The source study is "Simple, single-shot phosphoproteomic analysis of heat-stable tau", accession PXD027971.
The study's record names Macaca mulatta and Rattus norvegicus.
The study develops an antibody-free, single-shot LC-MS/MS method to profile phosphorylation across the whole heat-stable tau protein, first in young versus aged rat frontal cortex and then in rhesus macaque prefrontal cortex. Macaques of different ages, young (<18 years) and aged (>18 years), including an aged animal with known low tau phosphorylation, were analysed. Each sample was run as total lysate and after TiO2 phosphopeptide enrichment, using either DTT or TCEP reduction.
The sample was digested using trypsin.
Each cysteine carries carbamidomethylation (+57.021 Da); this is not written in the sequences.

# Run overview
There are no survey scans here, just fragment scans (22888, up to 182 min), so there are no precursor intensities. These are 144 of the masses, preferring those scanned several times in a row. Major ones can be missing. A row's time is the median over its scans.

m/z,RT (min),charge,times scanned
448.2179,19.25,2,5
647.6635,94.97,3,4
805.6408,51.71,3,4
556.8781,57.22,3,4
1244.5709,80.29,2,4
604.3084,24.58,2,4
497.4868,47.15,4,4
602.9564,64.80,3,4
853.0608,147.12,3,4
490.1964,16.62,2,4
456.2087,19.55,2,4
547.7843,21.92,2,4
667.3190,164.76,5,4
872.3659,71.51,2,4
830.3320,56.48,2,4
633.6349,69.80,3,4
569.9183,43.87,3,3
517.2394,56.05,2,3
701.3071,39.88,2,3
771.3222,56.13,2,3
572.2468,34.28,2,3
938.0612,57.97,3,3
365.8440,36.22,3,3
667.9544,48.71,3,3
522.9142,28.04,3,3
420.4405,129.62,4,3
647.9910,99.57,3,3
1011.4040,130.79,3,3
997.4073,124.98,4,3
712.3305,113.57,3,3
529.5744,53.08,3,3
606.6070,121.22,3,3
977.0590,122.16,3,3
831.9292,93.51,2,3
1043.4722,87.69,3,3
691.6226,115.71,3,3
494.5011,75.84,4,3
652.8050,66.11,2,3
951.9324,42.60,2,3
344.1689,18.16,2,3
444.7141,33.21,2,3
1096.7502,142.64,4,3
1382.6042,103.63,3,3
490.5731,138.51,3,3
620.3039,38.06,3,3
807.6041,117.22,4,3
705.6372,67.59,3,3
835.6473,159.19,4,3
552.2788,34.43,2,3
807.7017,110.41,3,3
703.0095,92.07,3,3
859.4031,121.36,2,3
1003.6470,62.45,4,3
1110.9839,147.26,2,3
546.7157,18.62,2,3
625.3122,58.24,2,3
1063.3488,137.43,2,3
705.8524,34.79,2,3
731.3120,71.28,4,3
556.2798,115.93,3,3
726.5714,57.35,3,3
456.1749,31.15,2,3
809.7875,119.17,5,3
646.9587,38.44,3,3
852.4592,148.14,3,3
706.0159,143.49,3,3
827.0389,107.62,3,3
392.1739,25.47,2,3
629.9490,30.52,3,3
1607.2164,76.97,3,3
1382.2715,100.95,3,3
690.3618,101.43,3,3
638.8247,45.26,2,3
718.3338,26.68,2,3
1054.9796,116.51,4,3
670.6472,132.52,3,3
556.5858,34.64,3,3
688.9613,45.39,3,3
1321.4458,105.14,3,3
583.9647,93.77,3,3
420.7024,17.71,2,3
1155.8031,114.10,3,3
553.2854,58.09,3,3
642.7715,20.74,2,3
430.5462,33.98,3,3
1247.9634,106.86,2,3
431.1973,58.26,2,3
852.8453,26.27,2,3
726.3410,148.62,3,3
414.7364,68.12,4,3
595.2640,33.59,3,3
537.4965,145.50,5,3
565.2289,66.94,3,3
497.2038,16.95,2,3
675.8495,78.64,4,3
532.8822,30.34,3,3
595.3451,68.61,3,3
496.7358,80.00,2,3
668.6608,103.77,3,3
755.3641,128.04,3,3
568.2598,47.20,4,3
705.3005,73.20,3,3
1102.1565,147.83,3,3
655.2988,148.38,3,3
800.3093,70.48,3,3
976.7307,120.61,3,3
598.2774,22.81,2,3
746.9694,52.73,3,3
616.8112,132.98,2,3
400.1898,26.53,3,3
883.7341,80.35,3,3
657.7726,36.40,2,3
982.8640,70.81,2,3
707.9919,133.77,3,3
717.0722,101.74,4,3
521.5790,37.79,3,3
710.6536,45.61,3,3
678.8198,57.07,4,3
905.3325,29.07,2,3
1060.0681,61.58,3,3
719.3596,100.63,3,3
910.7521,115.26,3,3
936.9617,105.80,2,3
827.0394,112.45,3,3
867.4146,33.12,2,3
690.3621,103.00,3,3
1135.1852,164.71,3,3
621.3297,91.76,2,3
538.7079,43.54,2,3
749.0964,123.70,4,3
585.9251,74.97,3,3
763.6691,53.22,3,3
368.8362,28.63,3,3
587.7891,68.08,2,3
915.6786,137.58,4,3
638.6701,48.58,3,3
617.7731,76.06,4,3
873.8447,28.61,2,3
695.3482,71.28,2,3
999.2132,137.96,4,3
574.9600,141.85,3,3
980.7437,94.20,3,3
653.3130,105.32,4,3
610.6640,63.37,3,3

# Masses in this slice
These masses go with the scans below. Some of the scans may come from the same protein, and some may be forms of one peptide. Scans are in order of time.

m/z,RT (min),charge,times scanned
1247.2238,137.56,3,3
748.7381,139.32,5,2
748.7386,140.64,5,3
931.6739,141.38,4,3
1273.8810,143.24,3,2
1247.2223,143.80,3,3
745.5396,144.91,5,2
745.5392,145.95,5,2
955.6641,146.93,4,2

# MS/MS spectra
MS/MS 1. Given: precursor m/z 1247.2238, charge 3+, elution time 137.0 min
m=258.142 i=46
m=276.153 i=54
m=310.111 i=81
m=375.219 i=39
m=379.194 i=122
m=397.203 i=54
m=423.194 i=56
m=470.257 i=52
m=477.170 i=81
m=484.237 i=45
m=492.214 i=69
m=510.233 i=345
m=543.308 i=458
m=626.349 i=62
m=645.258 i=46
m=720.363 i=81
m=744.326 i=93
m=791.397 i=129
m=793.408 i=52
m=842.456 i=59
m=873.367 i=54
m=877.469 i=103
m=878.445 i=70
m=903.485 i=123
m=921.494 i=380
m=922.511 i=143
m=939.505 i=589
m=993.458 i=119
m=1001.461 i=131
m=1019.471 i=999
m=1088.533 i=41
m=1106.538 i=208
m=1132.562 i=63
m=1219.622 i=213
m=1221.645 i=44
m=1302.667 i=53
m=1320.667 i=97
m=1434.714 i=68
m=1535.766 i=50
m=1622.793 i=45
Ions assigned:
- 276.153: y2
- 375.219: y3
- 543.308: y5
- 1019.471: y9
- 1132.562: y10
- 310.111: b3
- 423.194: b4
- 510.233: b5
- 720.363: b7
- 791.397: b8
- 993.458: b10
- 1106.538: b11
- 1219.622: b12
- 1320.667: b13
- 1434.714: b14
- 1535.766: b15
- 1622.793: b16
- 258.142: y2-H2O
- 626.349: y6-H3PO4
- 921.494: y9-H3PO4
- 1001.461: y9-H2O
- 492.214: b5-H2O
- 1088.533: b11-H2O
- 1302.667: b13-H2O
- 397.203: PAVE internal
- 477.170: PPTT(ph) internal
- 484.237: PLASD internal
- 645.258: PPTT(ph)PA internal
ID: GHDLSPLASDILTNTSGSM(ox)DEGDDYLPPTT(ph)PAVEK
Reliability: 90%
Alternative assignments: GHDLSPLASDILTNTSGSM(ox)DEGDDYLPPT(ph)TPAVEK 5%
Positional isomers that this scan does not fully resolve.

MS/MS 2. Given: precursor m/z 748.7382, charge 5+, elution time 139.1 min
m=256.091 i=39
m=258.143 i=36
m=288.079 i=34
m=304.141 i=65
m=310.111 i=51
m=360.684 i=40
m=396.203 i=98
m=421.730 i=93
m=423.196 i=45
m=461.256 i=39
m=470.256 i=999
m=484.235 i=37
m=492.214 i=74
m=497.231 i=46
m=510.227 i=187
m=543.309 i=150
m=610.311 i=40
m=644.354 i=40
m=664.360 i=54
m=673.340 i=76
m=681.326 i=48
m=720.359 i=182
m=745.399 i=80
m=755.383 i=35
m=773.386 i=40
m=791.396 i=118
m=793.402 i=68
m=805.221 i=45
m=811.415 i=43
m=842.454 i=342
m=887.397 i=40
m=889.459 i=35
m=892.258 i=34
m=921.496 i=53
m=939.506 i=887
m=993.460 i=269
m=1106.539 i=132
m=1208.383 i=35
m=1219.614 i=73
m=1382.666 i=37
Ions assigned:
- 543.309: y5
- 644.354: y6
- 745.399: y7
- 842.454: y8
- 421.730: y8++
- 939.506: y9
- 470.256: y9++
- 310.111: b3
- 423.196: b4
- 510.227: b5
- 304.141: b6++
- 720.359: b7
- 360.684: b7++
- 791.396: b8
- 396.203: b8++
- 993.460: b10
- 497.231: b10++
- 1106.539: b11
- 1219.614: b12
- 610.311: b12++
- 258.143: y2-H2O
- 921.496: y9-H2O
- 461.256: y9-H2O++
- 492.214: b5-H2O
- 773.386: b8-H2O
- 288.079: GDD internal
- 484.235: PLASD internal
ID: GHDLSPLASDILTNTSGSM(ox)DEGDDY(ph)LPPTTPAVEK
Reliability: 25%
Alternative assignments: GHDLSPLASDILTNTS(ph)GSM(ox)DEGDDYLPPTTPAVEK 25%; GHDLSPLASDILTNTSGS(ph)M(ox)DEGDDYLPPTTPAVEK 20%; GHDLSPLASDILTNT(ph)SGSM(ox)DEGDDYLPPTTPAVEK 10%
Positional isomers that this scan does not fully resolve.

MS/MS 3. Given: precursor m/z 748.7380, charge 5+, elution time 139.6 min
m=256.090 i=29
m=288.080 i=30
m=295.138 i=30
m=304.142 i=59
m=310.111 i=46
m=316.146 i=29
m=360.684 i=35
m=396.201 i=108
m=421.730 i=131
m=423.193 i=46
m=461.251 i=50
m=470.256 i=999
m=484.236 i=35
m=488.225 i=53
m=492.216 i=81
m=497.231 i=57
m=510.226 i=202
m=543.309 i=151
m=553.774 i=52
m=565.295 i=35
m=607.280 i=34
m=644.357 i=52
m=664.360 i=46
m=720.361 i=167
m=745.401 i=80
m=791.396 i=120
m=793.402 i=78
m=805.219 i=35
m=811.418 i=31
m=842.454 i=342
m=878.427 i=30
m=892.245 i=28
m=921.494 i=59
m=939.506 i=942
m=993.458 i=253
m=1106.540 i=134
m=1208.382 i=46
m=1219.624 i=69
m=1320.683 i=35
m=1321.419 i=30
Ions assigned:
- 543.309: y5
- 644.357: y6
- 745.401: y7
- 842.454: y8
- 421.730: y8++
- 939.506: y9
- 470.256: y9++
- 310.111: b3
- 423.193: b4
- 510.226: b5
- 607.280: b6
- 304.142: b6++
- 720.361: b7
- 360.684: b7++
- 791.396: b8
- 396.201: b8++
- 878.427: b9
- 993.458: b10
- 497.231: b10++
- 1106.540: b11
- 553.774: b11++
- 1219.624: b12
- 921.494: y9-H2O
- 461.251: y9-H2O++
- 492.216: b5-H2O
- 295.138: b6-H2O++
- 488.225: b10-H2O++
- 288.080: GDD internal
- 316.146: DLS internal
- 484.236: PLASD internal
- 565.295: PPTTPA internal
ID: GHDLSPLASDILTNTS(ph)GSM(ox)DEGDDYLPPTTPAVEK
Reliability: 25%
Alternative assignments: GHDLSPLASDILTNTSGS(ph)M(ox)DEGDDYLPPTTPAVEK 20%; GHDLSPLASDILTNTSGSM(ox)DEGDDY(ph)LPPTTPAVEK 20%; GHDLSPLASDILTNT(ph)SGSM(ox)DEGDDYLPPTTPAVEK 15%
Positional isomers that this scan does not fully resolve.

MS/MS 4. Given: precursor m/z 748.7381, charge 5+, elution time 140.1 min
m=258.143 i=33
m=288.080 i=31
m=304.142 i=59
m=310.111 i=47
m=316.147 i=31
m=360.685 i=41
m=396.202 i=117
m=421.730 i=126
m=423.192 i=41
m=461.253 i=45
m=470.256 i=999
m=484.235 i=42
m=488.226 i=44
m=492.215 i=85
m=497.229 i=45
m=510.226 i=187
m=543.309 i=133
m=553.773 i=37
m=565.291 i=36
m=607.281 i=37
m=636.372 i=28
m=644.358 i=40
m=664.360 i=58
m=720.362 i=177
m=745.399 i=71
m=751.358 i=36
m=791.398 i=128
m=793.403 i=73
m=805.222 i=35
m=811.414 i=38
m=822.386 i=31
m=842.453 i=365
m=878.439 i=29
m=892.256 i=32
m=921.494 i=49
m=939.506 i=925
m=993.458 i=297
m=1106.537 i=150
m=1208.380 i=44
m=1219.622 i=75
Ions assigned:
- 543.309: y5
- 644.358: y6
- 745.399: y7
- 842.453: y8
- 421.730: y8++
- 939.506: y9
- 470.256: y9++
- 310.111: b3
- 423.192: b4
- 510.226: b5
- 607.281: b6
- 304.142: b6++
- 720.362: b7
- 360.685: b7++
- 791.398: b8
- 396.202: b8++
- 993.458: b10
- 497.229: b10++
- 1106.537: b11
- 553.773: b11++
- 1219.622: b12
- 258.143: y2-H2O
- 921.494: y9-H2O
- 461.253: y9-H2O++
- 492.215: b5-H2O
- 488.226: b10-H2O++
- 288.080: GDD internal
- 316.147: DLS internal
- 484.235: PLASD internal
- 565.291: PPTTPA internal
ID: GHDLSPLASDILTNTS(ph)GSM(ox)DEGDDYLPPTTPAVEK
Reliability: 25%
Alternative assignments: GHDLSPLASDILTNTSGSM(ox)DEGDDY(ph)LPPTTPAVEK 25%; GHDLSPLASDILTNTSGS(ph)M(ox)DEGDDYLPPTTPAVEK 20%; GHDLSPLASDILTNT(ph)SGSM(ox)DEGDDYLPPTTPAVEK 10%
Positional isomers that this scan does not fully resolve.

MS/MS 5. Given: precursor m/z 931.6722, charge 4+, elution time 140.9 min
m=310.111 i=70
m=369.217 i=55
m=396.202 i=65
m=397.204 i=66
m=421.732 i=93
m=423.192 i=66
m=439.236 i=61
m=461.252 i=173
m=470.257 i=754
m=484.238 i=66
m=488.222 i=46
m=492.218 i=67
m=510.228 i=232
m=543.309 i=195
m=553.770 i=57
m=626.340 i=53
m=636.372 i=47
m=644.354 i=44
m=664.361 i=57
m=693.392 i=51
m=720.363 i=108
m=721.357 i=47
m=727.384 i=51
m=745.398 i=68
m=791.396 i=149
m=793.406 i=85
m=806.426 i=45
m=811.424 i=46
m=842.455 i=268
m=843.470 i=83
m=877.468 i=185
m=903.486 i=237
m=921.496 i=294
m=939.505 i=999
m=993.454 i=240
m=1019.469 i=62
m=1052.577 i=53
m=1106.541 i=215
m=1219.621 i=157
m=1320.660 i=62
Ions assigned:
- 543.309: y5
- 644.354: y6
- 745.398: y7
- 842.455: y8
- 421.732: y8++
- 939.505: y9
- 470.257: y9++
- 1052.577: y10
- 310.111: b3
- 423.192: b4
- 510.228: b5
- 720.363: b7
- 791.396: b8
- 396.202: b8++
- 993.454: b10
- 1106.541: b11
- 553.770: b11++
- 1219.621: b12
- 1320.660: b13
- 626.340: y6-H2O
- 727.384: y7-H2O
- 921.496: y9-H2O
- 461.252: y9-H2O++
- 492.218: b5-H2O
- 488.222: b10-H2O++
- 397.204: PPTT internal
- 484.238: PLASD internal
ID: GHDLSPLASDILTNTS(ph)GSMDEGDDYLPPTTPAVEK
Reliability: 30%
Alternative assignments: GHDLSPLASDILTNTSGS(ph)MDEGDDYLPPTTPAVEK 30%; GHDLSPLASDILTNT(ph)SGSMDEGDDYLPPTTPAVEK 15%; GHDLSPLASDILTNTSGSMDEGDDY(ph)LPPTTPAVEK 10%
Positional isomers that this scan does not fully resolve.

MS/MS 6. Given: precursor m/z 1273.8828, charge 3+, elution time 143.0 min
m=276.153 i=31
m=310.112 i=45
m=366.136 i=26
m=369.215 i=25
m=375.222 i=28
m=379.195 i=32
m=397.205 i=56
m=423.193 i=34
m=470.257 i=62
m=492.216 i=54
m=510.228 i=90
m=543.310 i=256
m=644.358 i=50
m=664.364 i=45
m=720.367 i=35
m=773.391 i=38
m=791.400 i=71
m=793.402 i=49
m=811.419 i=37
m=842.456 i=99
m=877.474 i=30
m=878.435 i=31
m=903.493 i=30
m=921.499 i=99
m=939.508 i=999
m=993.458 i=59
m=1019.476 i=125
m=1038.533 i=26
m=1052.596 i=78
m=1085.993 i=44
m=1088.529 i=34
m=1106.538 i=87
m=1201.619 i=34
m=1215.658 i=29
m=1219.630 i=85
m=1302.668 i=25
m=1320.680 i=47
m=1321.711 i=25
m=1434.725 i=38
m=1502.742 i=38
Relative to scan 1, this peptide measures about 79.98 Da heavier. Shared peaks include scan 1's b10, b11, b12, b13, b14, y2, y3 and y5.
Ions assigned:
- 276.153: y2
- 375.222: y3
- 543.310: y5
- 644.358: y6
- 842.456: y8
- 939.508: y9
- 470.257: y9++
- 1052.596: y10
- 1215.658: y11
- 1502.742: y14
- 310.112: b3
- 423.193: b4
- 510.228: b5
- 720.367: b7
- 791.400: b8
- 878.435: b9
- 993.458: b10
- 1106.538: b11
- 1219.630: b12
- 1320.680: b13
- 1434.725: b14
- 921.499: y9-H2O
- 492.216: b5-H2O
- 773.391: b8-H2O
- 1088.529: b11-H2O
- 1201.619: b12-H2O
- 1302.668: b13-H2O
- 397.205: PPTT internal
ID: GHDLSPLASDILTNTS(ph)GS(ph)M(ox)DEGDDYLPPTTPAVEK
Reliability: 50%
Alternative assignments: GHDLSPLASDILTNT(ph)S(ph)GSM(ox)DEGDDYLPPTTPAVEK 20%; GHDLSPLASDILTNT(ph)SGS(ph)M(ox)DEGDDYLPPTTPAVEK 20%
Positional isomers that this scan does not fully resolve.

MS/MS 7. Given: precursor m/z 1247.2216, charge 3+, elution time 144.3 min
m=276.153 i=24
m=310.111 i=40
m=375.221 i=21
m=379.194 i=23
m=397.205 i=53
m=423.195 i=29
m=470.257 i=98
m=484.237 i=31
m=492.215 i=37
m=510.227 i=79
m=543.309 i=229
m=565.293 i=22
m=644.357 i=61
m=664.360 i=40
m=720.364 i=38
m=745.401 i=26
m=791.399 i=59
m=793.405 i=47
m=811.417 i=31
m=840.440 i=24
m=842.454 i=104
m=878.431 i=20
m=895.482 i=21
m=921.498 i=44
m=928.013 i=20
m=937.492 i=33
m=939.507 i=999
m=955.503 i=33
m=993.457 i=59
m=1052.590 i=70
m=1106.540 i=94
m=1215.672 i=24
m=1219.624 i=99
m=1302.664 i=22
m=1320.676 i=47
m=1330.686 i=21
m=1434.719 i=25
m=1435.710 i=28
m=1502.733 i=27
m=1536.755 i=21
Ions assigned:
- 276.153: y2
- 375.221: y3
- 543.309: y5
- 644.357: y6
- 745.401: y7
- 842.454: y8
- 939.507: y9
- 470.257: y9++
- 1052.590: y10
- 1330.686: y12
- 1502.733: y14
- 310.111: b3
- 423.195: b4
- 510.227: b5
- 720.364: b7
- 791.399: b8
- 878.431: b9
- 993.457: b10
- 1106.540: b11
- 1219.624: b12
- 1320.676: b13
- 1434.719: b14
- 921.498: y9-H2O
- 492.215: b5-H2O
- 1302.664: b13-H2O
- 397.205: PPTT internal
- 484.237: PLASD internal
- 565.293: PPTTPA internal
- 1435.710: b14 iso1
ID: GHDLSPLASDILTNTS(ph)GSM(ox)DEGDDYLPPTTPAVEK
Reliability: 40%
Alternative assignments: GHDLSPLASDILTNTSGS(ph)M(ox)DEGDDYLPPTTPAVEK 40%; GHDLSPLASDILTNT(ph)SGSM(ox)DEGDDYLPPTTPAVEK 15%
Positional isomers that this scan does not fully resolve.

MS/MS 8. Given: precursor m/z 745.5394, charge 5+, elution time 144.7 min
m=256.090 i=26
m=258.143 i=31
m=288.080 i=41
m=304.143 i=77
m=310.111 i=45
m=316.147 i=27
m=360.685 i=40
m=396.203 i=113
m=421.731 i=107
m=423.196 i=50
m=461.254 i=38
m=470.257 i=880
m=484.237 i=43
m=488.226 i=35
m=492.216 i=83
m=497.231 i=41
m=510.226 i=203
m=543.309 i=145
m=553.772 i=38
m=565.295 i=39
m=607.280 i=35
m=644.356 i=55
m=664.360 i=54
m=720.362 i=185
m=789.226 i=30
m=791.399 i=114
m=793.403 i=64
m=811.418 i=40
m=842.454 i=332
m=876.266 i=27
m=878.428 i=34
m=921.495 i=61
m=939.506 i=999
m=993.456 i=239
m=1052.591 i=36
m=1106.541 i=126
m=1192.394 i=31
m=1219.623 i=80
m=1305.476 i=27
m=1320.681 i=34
Ions assigned:
- 543.309: y5
- 644.356: y6
- 842.454: y8
- 421.731: y8++
- 939.506: y9
- 470.257: y9++
- 1052.591: y10
- 310.111: b3
- 423.196: b4
- 510.226: b5
- 607.280: b6
- 304.143: b6++
- 720.362: b7
- 360.685: b7++
- 791.399: b8
- 396.203: b8++
- 878.428: b9
- 993.456: b10
- 497.231: b10++
- 1106.541: b11
- 553.772: b11++
- 1219.623: b12
- 1320.681: b13
- 258.143: y2-H2O
- 921.495: y9-H2O
- 461.254: y9-H2O++
- 492.216: b5-H2O
- 488.226: b10-H2O++
- 288.080: GDD internal
- 316.147: DLS internal
- 484.237: PLASD internal
- 565.295: PPTTPA internal
ID: GHDLSPLASDILTNTS(ph)GSMDEGDDYLPPTTPAVEK
Reliability: 30%
Alternative assignments: GHDLSPLASDILTNTSGS(ph)MDEGDDYLPPTTPAVEK 25%; GHDLSPLASDILTNTSGSMDEGDDY(ph)LPPTTPAVEK 15%; GHDLSPLASDILTNT(ph)SGSMDEGDDYLPPTTPAVEK 15%
Positional isomers that this scan does not fully resolve.

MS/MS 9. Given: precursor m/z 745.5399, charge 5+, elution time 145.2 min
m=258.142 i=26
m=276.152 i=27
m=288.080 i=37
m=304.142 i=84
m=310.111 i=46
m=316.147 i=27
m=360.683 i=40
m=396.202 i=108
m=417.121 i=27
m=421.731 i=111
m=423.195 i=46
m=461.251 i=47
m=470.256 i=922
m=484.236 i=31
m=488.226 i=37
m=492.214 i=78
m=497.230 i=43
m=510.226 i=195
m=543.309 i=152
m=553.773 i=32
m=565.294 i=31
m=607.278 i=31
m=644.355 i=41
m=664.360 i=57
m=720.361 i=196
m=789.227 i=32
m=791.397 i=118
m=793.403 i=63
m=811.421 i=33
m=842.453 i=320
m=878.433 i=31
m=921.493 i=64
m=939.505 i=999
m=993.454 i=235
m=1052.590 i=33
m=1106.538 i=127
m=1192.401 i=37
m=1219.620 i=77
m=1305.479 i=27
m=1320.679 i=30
Ions assigned:
- 276.152: y2
- 543.309: y5
- 644.355: y6
- 842.453: y8
- 421.731: y8++
- 939.505: y9
- 470.256: y9++
- 1052.590: y10
- 310.111: b3
- 423.195: b4
- 510.226: b5
- 607.278: b6
- 304.142: b6++
- 720.361: b7
- 360.683: b7++
- 791.397: b8
- 396.202: b8++
- 878.433: b9
- 993.454: b10
- 497.230: b10++
- 1106.538: b11
- 553.773: b11++
- 1219.620: b12
- 258.142: y2-H2O
- 921.493: y9-H2O
- 461.251: y9-H2O++
- 492.214: b5-H2O
- 488.226: b10-H2O++
- 288.080: GDD internal
- 316.147: DLS internal
- 417.121: DEGD internal
- 484.236: PLASD internal
- 565.294: PPTTPA internal
ID: GHDLSPLASDILTNTS(ph)GSMDEGDDYLPPTTPAVEK
Reliability: 30%
Alternative assignments: GHDLSPLASDILTNTSGS(ph)MDEGDDYLPPTTPAVEK 30%; GHDLSPLASDILTNT(ph)SGSMDEGDDYLPPTTPAVEK 15%; GHDLSPLASDILTNTSGSMDEGDDY(ph)LPPTTPAVEK 15%
Positional isomers that this scan does not fully resolve.

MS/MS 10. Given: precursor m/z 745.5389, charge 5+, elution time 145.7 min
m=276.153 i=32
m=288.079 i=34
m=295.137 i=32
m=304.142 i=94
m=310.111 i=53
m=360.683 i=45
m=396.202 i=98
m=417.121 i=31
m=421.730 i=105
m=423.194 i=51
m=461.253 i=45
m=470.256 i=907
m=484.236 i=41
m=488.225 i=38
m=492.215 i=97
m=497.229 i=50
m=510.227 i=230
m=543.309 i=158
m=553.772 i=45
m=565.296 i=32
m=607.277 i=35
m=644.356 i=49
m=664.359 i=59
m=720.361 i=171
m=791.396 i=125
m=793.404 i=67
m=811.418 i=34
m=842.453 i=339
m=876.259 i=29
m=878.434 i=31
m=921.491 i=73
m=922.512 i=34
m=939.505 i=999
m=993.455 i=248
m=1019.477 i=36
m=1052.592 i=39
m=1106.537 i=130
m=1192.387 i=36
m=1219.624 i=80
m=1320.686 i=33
Ions assigned:
- 276.153: y2
- 543.309: y5
- 644.356: y6
- 842.453: y8
- 421.730: y8++
- 939.505: y9
- 470.256: y9++
- 1052.592: y10
- 310.111: b3
- 423.194: b4
- 510.227: b5
- 607.277: b6
- 304.142: b6++
- 720.361: b7
- 360.683: b7++
- 791.396: b8
- 396.202: b8++
- 878.434: b9
- 993.455: b10
- 497.229: b10++
- 1106.537: b11
- 553.772: b11++
- 1219.624: b12
- 921.491: y9-H2O
- 461.253: y9-H2O++
- 492.215: b5-H2O
- 295.137: b6-H2O++
- 488.225: b10-H2O++
- 288.079: GDD internal
- 417.121: DEGD internal
- 484.236: PLASD internal
- 565.296: PPTTPA internal
ID: GHDLSPLASDILTNTS(ph)GSMDEGDDYLPPTTPAVEK
Reliability: 30%
Alternative assignments: GHDLSPLASDILTNTSGS(ph)MDEGDDYLPPTTPAVEK 30%; GHDLSPLASDILTNT(ph)SGSMDEGDDYLPPTTPAVEK 15%; GHDLSPLASDILTNTSGSMDEGDDY(ph)LPPTTPAVEK 15%
Positional isomers that this scan does not fully resolve.

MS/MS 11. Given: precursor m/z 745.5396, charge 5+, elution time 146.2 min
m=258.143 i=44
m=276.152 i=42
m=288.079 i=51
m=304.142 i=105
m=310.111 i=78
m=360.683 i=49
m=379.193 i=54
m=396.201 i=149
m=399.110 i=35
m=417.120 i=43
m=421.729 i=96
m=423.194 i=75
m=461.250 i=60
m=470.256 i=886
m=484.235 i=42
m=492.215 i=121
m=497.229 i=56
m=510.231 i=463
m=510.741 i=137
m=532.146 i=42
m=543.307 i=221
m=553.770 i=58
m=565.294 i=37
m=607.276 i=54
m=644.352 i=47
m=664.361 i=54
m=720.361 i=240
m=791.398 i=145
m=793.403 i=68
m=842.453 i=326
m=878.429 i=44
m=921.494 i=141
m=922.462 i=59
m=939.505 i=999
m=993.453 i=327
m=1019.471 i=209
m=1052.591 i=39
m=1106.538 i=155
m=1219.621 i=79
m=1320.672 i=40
Ions assigned:
- 276.152: y2
- 543.307: y5
- 644.352: y6
- 842.453: y8
- 421.729: y8++
- 939.505: y9
- 470.256: y9++
- 1052.591: y10
- 310.111: b3
- 423.194: b4
- 510.231: b5
- 607.276: b6
- 304.142: b6++
- 720.361: b7
- 360.683: b7++
- 791.398: b8
- 396.201: b8++
- 878.429: b9
- 993.453: b10
- 497.229: b10++
- 1106.538: b11
- 553.770: b11++
- 1219.621: b12
- 1320.672: b13
- 258.143: y2-H2O
- 921.494: y9-H2O
- 461.250: y9-H2O++
- 492.215: b5-H2O
- 288.079: GDD internal
- 417.120: DEGD internal
- 484.235: PLASD internal
- 565.294: PPTTPA internal
ID: GHDLSPLASDILTNTS(ph)GSMDEGDDYLPPTTPAVEK
Reliability: 30%
Alternative assignments: GHDLSPLASDILTNTSGS(ph)MDEGDDYLPPTTPAVEK 30%; GHDLSPLASDILTNTSGSMDEGDDY(ph)LPPTTPAVEK 15%; GHDLSPLASDILTNT(ph)SGSMDEGDDYLPPTTPAVEK 15%
Positional isomers that this scan does not fully resolve.

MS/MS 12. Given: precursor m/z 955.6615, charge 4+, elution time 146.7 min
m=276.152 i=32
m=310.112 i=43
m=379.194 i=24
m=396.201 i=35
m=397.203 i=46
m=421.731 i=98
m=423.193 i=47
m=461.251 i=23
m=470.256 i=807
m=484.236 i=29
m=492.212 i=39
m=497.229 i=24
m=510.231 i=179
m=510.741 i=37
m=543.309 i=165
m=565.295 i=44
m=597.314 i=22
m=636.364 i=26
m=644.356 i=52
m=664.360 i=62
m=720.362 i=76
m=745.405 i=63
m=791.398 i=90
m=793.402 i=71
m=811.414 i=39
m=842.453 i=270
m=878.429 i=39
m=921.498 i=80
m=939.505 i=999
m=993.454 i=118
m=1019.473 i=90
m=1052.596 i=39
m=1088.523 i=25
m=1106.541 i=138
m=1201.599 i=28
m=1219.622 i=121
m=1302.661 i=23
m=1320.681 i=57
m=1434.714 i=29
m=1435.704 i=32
Ions assigned:
- 276.152: y2
- 543.309: y5
- 644.356: y6
- 745.405: y7
- 842.453: y8
- 421.731: y8++
- 939.505: y9
- 470.256: y9++
- 1052.596: y10
- 310.112: b3
- 423.193: b4
- 510.231: b5
- 720.362: b7
- 791.398: b8
- 396.201: b8++
- 878.429: b9
- 993.454: b10
- 497.229: b10++
- 1106.541: b11
- 1219.622: b12
- 1320.681: b13
- 1434.714: b14
- 921.498: y9-H2O
- 461.251: y9-H2O++
- 492.212: b5-H2O
- 1088.523: b11-H2O
- 1201.599: b12-H2O
- 1302.661: b13-H2O
- 397.203: PPTT internal
- 484.236: PLASD internal
- 565.295: PPTTPA internal
ID: GHDLSPLASDILTNTS(ph)GS(ph)M(ox)DEGDDYLPPTTPAVEK
Reliability: 35%
Alternative assignments: GHDLSPLASDILTNT(ph)S(ph)GSM(ox)DEGDDYLPPTTPAVEK 20%; GHDLSPLASDILTNT(ph)SGS(ph)M(ox)DEGDDYLPPTTPAVEK 15%; GHDLSPLASDILTNTS(ph)GSM(ox)DEGDDY(ph)LPPTTPAVEK 10%
Positional isomers that this scan does not fully resolve.

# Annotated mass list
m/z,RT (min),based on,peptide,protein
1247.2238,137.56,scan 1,GHDLSPLASDILTNTSGSM(ox)DEGDDYLPPTT(ph)PAVEK (site uncertain),Map2
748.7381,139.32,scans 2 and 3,GHDLSPLASDILTNTS(ph)GSM(ox)DEGDDYLPPTTPAVEK (site uncertain),Map2
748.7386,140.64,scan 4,GHDLSPLASDILTNTS(ph)GSM(ox)DEGDDYLPPTTPAVEK (only a guess),"Map2, if the peptide is right"
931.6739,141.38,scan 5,GHDLSPLASDILTNTS(ph)GSMDEGDDYLPPTTPAVEK (site uncertain),Map2
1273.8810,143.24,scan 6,GHDLSPLASDILTNTS(ph)GS(ph)M(ox)DEGDDYLPPTTPAVEK (site uncertain),Map2
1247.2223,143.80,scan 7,GHDLSPLASDILTNTS(ph)GSM(ox)DEGDDYLPPTTPAVEK (site uncertain),Map2
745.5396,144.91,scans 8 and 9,GHDLSPLASDILTNTS(ph)GSMDEGDDYLPPTTPAVEK (site uncertain),Map2
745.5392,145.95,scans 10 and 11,GHDLSPLASDILTNTS(ph)GSMDEGDDYLPPTTPAVEK (site uncertain),Map2
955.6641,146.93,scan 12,GHDLSPLASDILTNTS(ph)GS(ph)M(ox)DEGDDYLPPTTPAVEK (only a guess),"Map2, if the peptide is right"